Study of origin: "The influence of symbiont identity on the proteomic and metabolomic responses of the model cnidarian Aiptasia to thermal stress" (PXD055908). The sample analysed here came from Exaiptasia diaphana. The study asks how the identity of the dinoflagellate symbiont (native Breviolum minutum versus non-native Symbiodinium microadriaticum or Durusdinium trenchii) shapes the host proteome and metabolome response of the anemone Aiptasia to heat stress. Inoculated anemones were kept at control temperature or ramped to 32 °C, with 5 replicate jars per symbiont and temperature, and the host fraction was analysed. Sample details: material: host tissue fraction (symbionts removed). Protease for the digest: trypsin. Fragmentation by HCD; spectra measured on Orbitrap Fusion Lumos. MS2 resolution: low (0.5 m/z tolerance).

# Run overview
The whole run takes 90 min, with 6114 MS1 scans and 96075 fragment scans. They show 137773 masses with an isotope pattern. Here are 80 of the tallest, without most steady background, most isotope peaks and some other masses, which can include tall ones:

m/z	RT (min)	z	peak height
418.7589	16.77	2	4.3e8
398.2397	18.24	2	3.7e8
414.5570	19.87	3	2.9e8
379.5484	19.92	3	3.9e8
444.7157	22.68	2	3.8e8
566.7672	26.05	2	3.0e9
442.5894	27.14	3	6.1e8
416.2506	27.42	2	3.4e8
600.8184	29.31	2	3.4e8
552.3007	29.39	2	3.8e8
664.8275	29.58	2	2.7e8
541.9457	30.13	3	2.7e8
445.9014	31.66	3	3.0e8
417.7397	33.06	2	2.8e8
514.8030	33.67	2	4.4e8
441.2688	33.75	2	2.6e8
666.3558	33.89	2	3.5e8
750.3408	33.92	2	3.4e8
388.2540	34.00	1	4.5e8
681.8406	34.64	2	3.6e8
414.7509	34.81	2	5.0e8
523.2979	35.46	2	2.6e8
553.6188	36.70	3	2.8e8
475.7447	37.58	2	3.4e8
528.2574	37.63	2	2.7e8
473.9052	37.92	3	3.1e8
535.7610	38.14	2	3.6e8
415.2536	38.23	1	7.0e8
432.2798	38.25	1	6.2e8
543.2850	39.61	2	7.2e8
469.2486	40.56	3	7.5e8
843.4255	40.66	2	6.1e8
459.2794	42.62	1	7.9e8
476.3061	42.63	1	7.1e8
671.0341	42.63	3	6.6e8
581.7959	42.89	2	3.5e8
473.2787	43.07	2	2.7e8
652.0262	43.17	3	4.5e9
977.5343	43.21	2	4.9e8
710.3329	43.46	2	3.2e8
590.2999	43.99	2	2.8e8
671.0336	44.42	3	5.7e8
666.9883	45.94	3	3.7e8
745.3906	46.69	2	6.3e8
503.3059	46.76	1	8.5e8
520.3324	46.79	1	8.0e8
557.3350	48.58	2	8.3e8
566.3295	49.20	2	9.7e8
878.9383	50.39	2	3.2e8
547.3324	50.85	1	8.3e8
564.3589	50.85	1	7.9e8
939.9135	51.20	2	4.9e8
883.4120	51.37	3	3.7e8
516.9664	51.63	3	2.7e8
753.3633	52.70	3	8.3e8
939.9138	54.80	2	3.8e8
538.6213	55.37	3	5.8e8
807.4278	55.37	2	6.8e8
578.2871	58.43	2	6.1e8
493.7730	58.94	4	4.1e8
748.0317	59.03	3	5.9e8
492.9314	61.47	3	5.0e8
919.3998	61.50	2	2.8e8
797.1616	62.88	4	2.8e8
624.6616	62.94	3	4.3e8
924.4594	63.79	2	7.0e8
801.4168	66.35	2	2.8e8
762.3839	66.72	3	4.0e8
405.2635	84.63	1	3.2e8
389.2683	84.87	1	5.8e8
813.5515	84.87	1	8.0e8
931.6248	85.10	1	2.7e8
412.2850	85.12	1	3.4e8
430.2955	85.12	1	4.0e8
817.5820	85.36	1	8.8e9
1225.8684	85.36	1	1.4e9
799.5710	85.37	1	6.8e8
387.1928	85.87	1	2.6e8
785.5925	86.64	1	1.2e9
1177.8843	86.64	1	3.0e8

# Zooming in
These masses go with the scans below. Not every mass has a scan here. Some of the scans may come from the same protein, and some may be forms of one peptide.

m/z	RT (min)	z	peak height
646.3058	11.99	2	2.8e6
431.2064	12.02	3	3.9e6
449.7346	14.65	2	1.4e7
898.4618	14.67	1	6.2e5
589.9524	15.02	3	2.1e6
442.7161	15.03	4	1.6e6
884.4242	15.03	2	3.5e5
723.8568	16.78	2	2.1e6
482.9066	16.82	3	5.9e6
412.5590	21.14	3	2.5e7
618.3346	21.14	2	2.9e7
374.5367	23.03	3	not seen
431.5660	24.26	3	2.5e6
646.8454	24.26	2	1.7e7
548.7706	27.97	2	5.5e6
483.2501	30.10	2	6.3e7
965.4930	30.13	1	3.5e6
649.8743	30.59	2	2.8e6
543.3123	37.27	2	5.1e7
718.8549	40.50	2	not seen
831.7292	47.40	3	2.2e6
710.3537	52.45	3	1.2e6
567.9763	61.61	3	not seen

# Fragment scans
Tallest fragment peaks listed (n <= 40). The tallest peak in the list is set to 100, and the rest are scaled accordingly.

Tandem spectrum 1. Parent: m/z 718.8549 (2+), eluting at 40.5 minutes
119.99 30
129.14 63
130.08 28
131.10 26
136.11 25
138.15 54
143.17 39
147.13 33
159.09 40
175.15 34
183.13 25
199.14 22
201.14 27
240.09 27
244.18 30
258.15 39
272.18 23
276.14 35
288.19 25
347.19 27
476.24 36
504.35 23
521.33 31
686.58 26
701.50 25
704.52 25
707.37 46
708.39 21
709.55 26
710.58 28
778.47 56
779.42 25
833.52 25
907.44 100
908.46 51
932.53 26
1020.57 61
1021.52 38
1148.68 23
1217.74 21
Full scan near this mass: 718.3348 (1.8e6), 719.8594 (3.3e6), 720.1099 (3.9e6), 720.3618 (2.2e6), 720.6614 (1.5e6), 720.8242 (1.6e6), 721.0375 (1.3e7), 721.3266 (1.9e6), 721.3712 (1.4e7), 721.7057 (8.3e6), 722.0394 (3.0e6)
Top candidate: AM[Oxidation]GDLVEEVTVEK as its M+1 isotope (99%)
Ion assignments: 129.14 [y1-H2O] | 147.13 [y1] | 201.14 [b2-H2O] | 258.15 [b3-H2O] | 276.14 [y2 or b3] | 476.24 [y4] | 504.35 [b5] | 704.52 [y6] | 709.55 [precursor-H2O^2] | 833.52 [y7] | 932.53 [y8] | 1217.74 [y11]

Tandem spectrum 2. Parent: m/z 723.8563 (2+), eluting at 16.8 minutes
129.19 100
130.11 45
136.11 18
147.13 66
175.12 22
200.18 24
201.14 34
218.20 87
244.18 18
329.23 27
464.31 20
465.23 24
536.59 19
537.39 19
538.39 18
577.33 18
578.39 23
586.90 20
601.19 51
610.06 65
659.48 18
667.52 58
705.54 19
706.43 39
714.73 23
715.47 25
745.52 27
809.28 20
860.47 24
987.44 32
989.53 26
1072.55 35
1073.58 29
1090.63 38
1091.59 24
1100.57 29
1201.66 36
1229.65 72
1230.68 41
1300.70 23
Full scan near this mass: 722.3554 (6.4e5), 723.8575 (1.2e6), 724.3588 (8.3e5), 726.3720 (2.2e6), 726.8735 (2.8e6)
Top candidate: IDQTEDRELEAK (99%)
Ion assignments: 129.19 [y1-H2O] | 147.13 [y1] | 200.18 [y2-H2O] | 201.14 [a2] | 218.20 [y2] | 329.23 [a3 or y3-H2O] | 610.06 [y10^2] | 667.52 [y11^2] | 714.73 [precursor-H2O^2] | 745.52 [y6] | 860.47 [y7] | 987.44 [b8] | 989.53 [y8] | 1090.63 [y9] | 1091.59 [y9 13C] | 1100.57 [b9] | 1201.66 [y10-NH3 or a10] | 1229.65 [b10] | 1230.68 [b10 13C] | 1300.70 [b11]

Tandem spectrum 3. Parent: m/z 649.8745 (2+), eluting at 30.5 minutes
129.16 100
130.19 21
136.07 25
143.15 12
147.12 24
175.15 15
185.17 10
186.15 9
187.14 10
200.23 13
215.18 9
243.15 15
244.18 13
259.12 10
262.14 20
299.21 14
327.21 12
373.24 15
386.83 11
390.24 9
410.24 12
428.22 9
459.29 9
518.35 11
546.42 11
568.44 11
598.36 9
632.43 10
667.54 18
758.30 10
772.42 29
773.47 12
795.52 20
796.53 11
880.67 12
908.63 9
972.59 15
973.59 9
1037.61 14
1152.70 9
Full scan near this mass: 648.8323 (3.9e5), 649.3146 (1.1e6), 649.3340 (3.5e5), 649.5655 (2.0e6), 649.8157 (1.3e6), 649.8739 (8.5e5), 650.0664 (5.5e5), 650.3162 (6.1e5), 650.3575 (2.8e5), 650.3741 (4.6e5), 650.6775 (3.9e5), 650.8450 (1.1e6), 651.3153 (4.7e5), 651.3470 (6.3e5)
Top candidate: [Carbamidomethyl]-RIQLVQIEDK (65%); alternatively something else (35%)
Ion assignments: 129.16 [y1-H2O] | 147.12 [y1] | 262.14 [y2] | 299.21 [a2] | 327.21 [b2] | 373.24 [y3-H2O] | 568.44 [b4] | 632.43 [y5] | 667.54 [b5] | 795.52 [b6] | 796.53 [b6 13C] | 908.63 [b7] | 972.59 [y8] | 973.59 [y8 13C] | 1037.61 [b8] | 1152.70 [b9]

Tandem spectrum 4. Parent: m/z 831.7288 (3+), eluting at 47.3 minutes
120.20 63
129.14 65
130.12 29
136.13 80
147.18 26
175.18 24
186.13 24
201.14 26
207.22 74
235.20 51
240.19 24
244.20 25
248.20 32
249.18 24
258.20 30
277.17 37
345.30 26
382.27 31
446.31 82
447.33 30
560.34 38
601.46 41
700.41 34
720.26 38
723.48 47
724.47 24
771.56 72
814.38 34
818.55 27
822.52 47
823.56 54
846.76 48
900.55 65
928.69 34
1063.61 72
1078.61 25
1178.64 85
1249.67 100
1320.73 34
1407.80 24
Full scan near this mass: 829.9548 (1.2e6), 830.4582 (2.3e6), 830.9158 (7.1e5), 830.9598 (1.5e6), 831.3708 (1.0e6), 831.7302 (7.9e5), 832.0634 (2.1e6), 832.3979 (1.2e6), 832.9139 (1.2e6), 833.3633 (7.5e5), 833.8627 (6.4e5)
Top candidate: AYFEQYGPVKDC[Carbamidomethyl]NVVYNPTTK (99%)
Ion assignments: 120.20 [imm F] | 129.14 [y1-H2O] | 136.13 [imm Y] | 147.18 [y1] | 175.18 [y3^2] | 207.22 [a2] | 235.20 [b2] | 248.20 [y2] | 382.27 [b3] | 446.31 [y4] | 447.33 [y4 13C] | 560.34 [y5] | 720.26 [y12^2] | 723.48 [y6] | 724.47 [y6 13C] | 822.52 [y7] | 846.76 [y15^2]

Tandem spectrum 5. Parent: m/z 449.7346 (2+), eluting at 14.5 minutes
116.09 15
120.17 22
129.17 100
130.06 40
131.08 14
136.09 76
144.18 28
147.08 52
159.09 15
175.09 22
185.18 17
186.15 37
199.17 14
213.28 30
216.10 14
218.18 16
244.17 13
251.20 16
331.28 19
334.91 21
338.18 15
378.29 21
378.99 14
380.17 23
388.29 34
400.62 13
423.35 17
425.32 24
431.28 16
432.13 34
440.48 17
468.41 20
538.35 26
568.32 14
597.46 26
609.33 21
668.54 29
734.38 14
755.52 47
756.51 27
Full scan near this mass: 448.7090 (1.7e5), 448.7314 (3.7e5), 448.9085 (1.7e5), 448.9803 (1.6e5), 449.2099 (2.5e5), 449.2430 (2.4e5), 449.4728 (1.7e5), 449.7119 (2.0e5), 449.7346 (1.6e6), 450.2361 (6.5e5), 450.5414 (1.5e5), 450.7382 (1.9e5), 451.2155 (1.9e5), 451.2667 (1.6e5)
Top candidate: [Acetyl]-TSAEHLAK (99%)
Ion assignments: 116.09 [a1] | 129.17 [y1-H2O] | 144.18 [b1] | 147.08 [y1] | 213.28 [b2-H2O] | 218.18 [y2] | 331.28 [y3] | 334.91 [y6^2] | 378.29 [y7^2] | 431.28 [b4] | 468.41 [y4] | 568.32 [b5] | 597.46 [y5] | 668.54 [y6] | 734.38 [b7-H2O] | 755.52 [y7] | 756.51 [y7 13C]

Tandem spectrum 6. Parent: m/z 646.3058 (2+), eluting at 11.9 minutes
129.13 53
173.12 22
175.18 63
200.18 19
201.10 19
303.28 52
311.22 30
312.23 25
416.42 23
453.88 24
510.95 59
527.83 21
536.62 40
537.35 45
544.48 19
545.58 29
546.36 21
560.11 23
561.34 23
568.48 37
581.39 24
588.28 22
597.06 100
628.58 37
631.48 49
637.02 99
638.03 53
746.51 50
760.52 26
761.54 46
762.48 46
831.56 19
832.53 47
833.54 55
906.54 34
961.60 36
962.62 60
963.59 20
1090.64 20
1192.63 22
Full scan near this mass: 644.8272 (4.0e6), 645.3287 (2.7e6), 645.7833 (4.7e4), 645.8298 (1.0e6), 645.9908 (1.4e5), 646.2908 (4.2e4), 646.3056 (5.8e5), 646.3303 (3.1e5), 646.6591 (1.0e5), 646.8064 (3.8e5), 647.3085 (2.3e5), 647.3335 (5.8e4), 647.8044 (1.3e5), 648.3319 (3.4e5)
Top candidate: VGDNC[Carbamidomethyl]DSQLKR (99%)
Ion assignments: 129.13 [a2] | 175.18 [y1] | 303.28 [y2] | 416.42 [y3] | 453.88 [y7^2] | 510.95 [y8^2] | 544.48 [y4] | 568.48 [y9^2] | 597.06 [y10^2] | 631.48 [y5] | 746.51 [y6] | 906.54 [y7] | 1192.63 [y10]

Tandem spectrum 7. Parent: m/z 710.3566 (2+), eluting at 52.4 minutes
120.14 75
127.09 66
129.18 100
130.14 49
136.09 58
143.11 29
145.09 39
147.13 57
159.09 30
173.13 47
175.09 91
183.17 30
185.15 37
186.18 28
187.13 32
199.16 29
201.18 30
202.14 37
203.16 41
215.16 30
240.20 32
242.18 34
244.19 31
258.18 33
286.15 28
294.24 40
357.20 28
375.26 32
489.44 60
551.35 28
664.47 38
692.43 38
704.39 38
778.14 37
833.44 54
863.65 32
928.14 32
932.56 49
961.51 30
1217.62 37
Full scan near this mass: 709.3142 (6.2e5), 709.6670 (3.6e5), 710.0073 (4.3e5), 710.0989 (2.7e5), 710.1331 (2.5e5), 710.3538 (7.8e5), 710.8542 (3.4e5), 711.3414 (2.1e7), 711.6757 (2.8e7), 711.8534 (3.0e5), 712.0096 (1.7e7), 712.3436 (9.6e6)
Top candidate: AMGDLVEEVTVEK (90%)
Ion assignments: 129.18 [y1-H2O] | 147.13 [y1] | 175.09 [a2] | 185.15 [b2-H2O] | 203.16 [b2] | 242.18 [b3-H2O] | 357.20 [y3-H2O or b4-H2O] | 375.26 [y3] | 704.39 [y6] | 833.44 [y7] | 932.56 [y8] | 1217.62 [y11]

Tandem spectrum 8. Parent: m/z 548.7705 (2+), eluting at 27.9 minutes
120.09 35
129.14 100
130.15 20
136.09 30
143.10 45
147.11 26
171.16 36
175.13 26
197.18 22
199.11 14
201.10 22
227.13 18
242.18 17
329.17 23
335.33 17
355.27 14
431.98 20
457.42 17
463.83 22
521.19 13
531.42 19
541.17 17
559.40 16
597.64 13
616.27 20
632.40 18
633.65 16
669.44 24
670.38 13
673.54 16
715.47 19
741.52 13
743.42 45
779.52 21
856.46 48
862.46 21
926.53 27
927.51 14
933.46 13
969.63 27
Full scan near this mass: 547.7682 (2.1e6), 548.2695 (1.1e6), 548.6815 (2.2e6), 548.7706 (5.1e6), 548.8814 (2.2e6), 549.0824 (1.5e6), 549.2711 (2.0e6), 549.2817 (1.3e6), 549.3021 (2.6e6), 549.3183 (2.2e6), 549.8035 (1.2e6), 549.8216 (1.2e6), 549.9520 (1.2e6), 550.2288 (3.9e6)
Top candidate: VAFM[Oxidation]QDELK (99%)
Ion assignments: 120.09 [imm F] | 129.14 [y1-H2O] | 143.10 [a2] | 147.11 [y1] | 171.16 [b2] | 242.18 [y2-H2O] | 463.83 [y7^2] | 632.40 [y5] | 779.52 [y6] | 926.53 [y7] | 927.51 [y7 13C] | 933.46 [b8-NH3]

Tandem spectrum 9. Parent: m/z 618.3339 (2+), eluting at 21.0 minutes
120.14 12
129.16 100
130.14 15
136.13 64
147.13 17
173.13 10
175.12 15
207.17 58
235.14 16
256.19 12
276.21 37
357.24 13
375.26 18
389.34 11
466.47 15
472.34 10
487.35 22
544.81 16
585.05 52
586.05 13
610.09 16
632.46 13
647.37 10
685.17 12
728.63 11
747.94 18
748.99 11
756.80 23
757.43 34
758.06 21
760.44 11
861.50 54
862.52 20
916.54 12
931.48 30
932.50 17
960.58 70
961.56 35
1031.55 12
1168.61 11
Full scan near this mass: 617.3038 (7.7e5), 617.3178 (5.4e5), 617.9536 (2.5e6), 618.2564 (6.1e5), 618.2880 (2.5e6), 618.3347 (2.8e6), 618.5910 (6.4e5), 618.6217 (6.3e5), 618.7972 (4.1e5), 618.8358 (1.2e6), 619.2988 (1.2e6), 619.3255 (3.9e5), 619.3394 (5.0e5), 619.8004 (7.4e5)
Top candidate: FKVTQNELEK (99%)
Ion assignments: 129.16 [y1-H2O] | 147.13 [y1] | 276.21 [y2 or b2] | 357.24 [b3-H2O] | 375.26 [b3] | 389.34 [y3] | 544.81 [y9^2] | 632.46 [y5] | 760.44 [y6] | 861.50 [y7] | 862.52 [y7 13C] | 960.58 [y8] | 961.56 [y8 13C]

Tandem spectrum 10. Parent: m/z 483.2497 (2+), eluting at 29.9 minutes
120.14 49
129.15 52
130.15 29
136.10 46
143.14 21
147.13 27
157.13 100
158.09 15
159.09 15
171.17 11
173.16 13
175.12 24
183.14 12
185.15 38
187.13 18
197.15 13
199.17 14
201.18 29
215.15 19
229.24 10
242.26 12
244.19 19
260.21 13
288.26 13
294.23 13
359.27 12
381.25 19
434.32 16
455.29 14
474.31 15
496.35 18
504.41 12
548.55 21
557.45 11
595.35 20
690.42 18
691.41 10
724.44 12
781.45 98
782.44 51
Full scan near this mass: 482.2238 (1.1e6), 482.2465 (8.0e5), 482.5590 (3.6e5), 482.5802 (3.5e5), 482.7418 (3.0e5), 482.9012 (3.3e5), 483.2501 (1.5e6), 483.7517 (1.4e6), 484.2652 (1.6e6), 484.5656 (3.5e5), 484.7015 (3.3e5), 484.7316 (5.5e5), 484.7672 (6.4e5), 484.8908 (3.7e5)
Top candidate: ALGEVDSFK (99%)
Ion assignments: 120.14 [imm F] | 129.15 [y1-H2O] | 147.13 [y1] | 157.13 [a2] | 185.15 [b2] | 242.26 [b3] | 294.23 [y2] | 381.25 [y3] | 474.31 [precursor-H2O^2] | 496.35 [y4] | 595.35 [y5] | 724.44 [y6] | 781.45 [y7] | 782.44 [y7 13C]

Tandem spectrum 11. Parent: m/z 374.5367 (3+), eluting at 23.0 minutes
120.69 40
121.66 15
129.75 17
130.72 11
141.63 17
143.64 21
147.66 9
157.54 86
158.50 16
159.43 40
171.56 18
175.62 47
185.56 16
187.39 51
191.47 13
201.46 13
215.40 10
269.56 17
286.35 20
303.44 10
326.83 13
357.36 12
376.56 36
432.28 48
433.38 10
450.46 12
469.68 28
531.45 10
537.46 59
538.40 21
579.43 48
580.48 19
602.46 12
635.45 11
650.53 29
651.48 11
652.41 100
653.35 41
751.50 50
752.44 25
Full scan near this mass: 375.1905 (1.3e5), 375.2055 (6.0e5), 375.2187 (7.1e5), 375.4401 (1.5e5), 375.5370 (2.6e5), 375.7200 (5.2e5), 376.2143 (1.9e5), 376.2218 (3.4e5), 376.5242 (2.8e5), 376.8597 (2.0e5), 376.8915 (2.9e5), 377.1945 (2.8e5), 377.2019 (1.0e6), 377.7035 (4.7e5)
Relative to scan 10, this peptide measures about 156.10 Da heavier. Shifted by that mass: that scan's y1 to 303.44 (y2 here), y2 to 450.46 (y3 here), y3 to 537.46 (y4 here), y4 to 652.41 (y5 here), y5 to 751.50 (y6 here).
Top candidate: ALGEVDSFKR (99%)
Ion assignments: 269.56 [y4^2] | 286.35 [y2-NH3] | 303.44 [y2] | 326.83 [y5^2] | 376.56 [y6^2] | 450.46 [y3] | 469.68 [y8^2] | 537.46 [y4] | 538.40 [y4 13C] | 652.41 [y5] | 653.35 [y5 13C] | 751.50 [y6] | 752.44 [y6 13C]

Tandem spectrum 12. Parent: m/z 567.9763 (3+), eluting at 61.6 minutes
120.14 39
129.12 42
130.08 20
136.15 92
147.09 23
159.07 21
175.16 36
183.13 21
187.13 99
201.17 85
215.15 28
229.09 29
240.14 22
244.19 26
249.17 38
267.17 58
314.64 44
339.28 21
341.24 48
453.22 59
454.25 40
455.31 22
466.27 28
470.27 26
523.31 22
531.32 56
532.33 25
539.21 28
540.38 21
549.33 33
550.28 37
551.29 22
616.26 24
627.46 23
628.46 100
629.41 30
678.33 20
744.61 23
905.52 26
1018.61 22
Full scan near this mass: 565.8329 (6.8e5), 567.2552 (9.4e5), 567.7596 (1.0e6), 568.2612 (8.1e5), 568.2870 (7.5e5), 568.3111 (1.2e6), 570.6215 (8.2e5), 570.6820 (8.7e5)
Top candidate: DVEQVLIEQLGHPPK (99%)
Ion assignments: 129.12 [y1-H2O] | 147.09 [y1] | 187.13 [a2] | 215.15 [b2] | 244.19 [y2] | 341.24 [y3] | 453.22 [y8^2] | 616.26 [y11^2] | 744.61 [y13^2] | 905.52 [y8] | 1018.61 [y9]

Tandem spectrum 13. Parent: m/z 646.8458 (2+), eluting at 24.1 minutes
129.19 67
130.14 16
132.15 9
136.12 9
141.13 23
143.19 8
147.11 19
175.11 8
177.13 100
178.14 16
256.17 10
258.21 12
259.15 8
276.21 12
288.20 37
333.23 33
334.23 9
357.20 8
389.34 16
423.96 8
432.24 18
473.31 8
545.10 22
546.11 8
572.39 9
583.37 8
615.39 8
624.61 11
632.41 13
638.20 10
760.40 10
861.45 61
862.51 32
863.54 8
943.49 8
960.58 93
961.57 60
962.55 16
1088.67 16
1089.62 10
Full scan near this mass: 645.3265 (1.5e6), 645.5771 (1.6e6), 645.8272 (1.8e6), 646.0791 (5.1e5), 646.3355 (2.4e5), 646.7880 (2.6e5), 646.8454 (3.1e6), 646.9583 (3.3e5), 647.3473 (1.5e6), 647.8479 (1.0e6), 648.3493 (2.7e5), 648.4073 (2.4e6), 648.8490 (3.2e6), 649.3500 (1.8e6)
Relative to scan 9, this peptide measures about 57.02 Da heavier. Shared peaks include scan 9's y1, y3, y5, y6, y7, y8 and y9^2. Moved by the same mass: scan 9's b3 to 432.24.
Top candidate: [Carbamidomethyl]-FKVTQNELEK (90%)
Ion assignments: 129.19 [y1-H2O] | 147.11 [y1] | 177.13 [a1] | 258.21 [y2-H2O] | 276.21 [y2] | 333.23 [b2] | 389.34 [y3] | 432.24 [b3] | 545.10 [y9^2] | 615.39 [y5-NH3] | 632.41 [y5] | 638.20 [precursor-H2O^2] | 760.40 [y6] | 861.45 [y7] | 862.51 [y7 13C] | 943.49 [y8-NH3] | 960.58 [y8] | 961.57 [y8 13C] | 1088.67 [y9] | 1089.62 [y9 13C]

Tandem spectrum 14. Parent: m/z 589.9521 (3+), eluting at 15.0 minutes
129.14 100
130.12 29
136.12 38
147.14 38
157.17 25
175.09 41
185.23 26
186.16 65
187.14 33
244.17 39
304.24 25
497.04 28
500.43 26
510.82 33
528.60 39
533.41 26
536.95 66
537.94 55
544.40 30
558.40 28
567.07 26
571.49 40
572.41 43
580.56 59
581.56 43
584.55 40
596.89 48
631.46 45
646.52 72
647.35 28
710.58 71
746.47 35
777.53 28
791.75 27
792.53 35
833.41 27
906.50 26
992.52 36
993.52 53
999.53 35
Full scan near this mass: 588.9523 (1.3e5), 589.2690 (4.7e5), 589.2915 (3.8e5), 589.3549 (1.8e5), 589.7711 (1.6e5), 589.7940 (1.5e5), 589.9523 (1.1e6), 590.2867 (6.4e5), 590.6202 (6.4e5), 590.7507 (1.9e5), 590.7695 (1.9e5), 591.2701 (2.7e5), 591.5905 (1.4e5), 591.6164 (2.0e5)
Against scan 6, this peptide measures about 476.24 Da heavier. Recurring here: that scan's y1, y4, y5, y6, y7, y8^2 and y10^2.
Top candidate: ANYKVGDNC[Carbamidomethyl]DSQLKR (99%)
Ion assignments: 136.12 [imm Y] | 157.17 [y1-H2O] | 175.09 [y1] | 186.16 [b2] | 510.82 [y8^2] | 528.60 [y13^3] | 544.40 [y4] | 558.40 [b5-H2O] | 596.89 [y10^2] | 631.46 [y5] | 646.52 [y11^2] | 710.58 [y12^2] | 746.47 [y6] | 791.75 [y13^2] | 906.50 [y7]

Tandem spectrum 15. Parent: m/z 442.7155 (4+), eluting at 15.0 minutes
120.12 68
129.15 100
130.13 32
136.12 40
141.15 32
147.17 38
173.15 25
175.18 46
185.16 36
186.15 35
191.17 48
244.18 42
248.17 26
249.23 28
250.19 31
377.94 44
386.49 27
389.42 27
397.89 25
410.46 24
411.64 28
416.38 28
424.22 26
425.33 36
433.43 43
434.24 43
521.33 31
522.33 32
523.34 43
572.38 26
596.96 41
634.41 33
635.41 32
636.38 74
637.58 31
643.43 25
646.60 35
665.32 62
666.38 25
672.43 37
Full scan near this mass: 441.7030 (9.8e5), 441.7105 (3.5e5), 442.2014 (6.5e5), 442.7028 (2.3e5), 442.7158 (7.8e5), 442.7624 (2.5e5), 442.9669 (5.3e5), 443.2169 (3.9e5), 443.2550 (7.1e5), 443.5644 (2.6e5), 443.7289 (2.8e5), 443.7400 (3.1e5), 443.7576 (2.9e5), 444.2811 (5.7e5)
Same neutral mass as scan 14, at another charge and at about the same time. The peaks in common include that scan's y1, y10^2 and y11^2.
Top candidate: ANYKVGDNC[Carbamidomethyl]DSQLKR (90%)
Ion assignments: 136.12 [imm Y] | 175.18 [y1] | 416.38 [y3] | 596.96 [y10^2] | 646.60 [y11^2]

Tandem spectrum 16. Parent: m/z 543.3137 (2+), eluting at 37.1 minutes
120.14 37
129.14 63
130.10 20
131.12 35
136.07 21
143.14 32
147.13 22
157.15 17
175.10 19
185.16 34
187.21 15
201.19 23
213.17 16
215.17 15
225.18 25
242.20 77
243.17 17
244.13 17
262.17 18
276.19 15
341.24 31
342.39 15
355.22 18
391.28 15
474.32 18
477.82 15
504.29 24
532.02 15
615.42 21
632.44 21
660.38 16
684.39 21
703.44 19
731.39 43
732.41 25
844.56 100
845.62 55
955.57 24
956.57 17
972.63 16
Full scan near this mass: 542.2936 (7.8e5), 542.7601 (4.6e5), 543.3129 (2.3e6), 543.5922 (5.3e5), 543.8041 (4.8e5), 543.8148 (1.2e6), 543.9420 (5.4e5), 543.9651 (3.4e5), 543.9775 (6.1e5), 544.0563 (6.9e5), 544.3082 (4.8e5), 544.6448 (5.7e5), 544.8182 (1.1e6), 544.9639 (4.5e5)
Top candidate: IQLVQIEDK (99%)
Ion assignments: 129.14 [y1-H2O] | 147.13 [y1] | 225.18 [b2-NH3] | 242.20 [b2] | 262.17 [y2] | 355.22 [b3] | 391.28 [y3] | 477.82 [y8-H2O^2] | 504.29 [y4] | 632.44 [y5] | 731.39 [y6] | 732.41 [y6 13C] | 844.56 [y7] | 845.62 [y7 13C] | 955.57 [y8-NH3] | 956.57 [y8-NH3 13C] | 972.63 [y8]

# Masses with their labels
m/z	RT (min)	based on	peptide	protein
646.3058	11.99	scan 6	VGDNC[Carbamidomethyl]DSQLKR	H15 domain-containing protein (A0A913WSX5)
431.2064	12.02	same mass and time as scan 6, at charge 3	VGDNC[Carbamidomethyl]DSQLKR	H15 domain-containing protein (A0A913WSX5)
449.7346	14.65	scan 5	[Acetyl]-TSAEHLAK	Tropomyosin (A0A913X8Z2)
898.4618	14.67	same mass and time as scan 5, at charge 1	[Acetyl]-TSAEHLAK	Tropomyosin (A0A913X8Z2)
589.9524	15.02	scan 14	ANYKVGDNC[Carbamidomethyl]DSQLKR	H15 domain-containing protein (A0A913WSX5)
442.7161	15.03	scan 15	ANYKVGDNC[Carbamidomethyl]DSQLKR	H15 domain-containing protein (A0A913WSX5)
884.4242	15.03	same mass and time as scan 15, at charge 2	ANYKVGDNC[Carbamidomethyl]DSQLKR	H15 domain-containing protein (A0A913WSX5)
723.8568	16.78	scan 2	IDQTEDRELEAK	Tropomyosin (A0A913X8Z2)
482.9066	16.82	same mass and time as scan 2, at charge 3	IDQTEDRELEAK	Tropomyosin (A0A913X8Z2)
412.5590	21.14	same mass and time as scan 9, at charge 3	FKVTQNELEK	Tropomyosin (A0A913X8Z2)
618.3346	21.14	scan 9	FKVTQNELEK	Tropomyosin (A0A913X8Z2)
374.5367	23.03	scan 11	ALGEVDSFKR	Tropomyosin (A0A913X8Z2)
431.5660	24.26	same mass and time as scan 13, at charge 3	[Carbamidomethyl]-FKVTQNELEK	Tropomyosin (A0A913X8Z2)
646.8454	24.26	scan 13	[Carbamidomethyl]-FKVTQNELEK	Tropomyosin (A0A913X8Z2)
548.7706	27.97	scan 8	VAFM[Oxidation]QDELK	Tropomyosin (A0A913X8Z2)
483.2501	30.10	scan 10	ALGEVDSFK	Tropomyosin (A0A913X8Z2)
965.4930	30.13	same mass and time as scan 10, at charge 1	ALGEVDSFK	Tropomyosin (A0A913X8Z2)
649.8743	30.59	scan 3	[Carbamidomethyl]-RIQLVQIEDK (uncertain)	Tropomyosin (A0A913X8Z2), if the peptide is right
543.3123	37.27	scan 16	IQLVQIEDK	Tropomyosin (A0A913X8Z2)
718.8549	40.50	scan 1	AM[Oxidation]GDLVEEVTVEK as its M+1 isotope	Tropomyosin (A0A913X8Z2)
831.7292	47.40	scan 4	AYFEQYGPVKDC[Carbamidomethyl]NVVYNPTTK	RRM domain-containing protein (A0A913YWC9)
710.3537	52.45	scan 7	AMGDLVEEVTVEK	Tropomyosin (A0A913X8Z2)
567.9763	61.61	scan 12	DVEQVLIEQLGHPPK	RRM domain-containing protein (A0A913YWC9)

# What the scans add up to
- Scans 1, 2, 5, 7, 8, 9, 10, 11, 13 and 16: 8 peptides of Tropomyosin (A0A913X8Z2). These scans cover residues 2-9, 21-32, 45-54, 56-64, 133-142, 189-197 and 240-252 of its 277 residues. Scan 3 may belong here too.
- Scans 4 and 12: 2 peptides of RRM domain-containing protein (A0A913YWC9). These scans cover residues 28-48 and 119-133 of its 283 residues.
- Scans 6, 14 and 15: 2 peptides of H15 domain-containing protein (A0A913WSX5). These scans cover residues 49-63 of its 185 residues.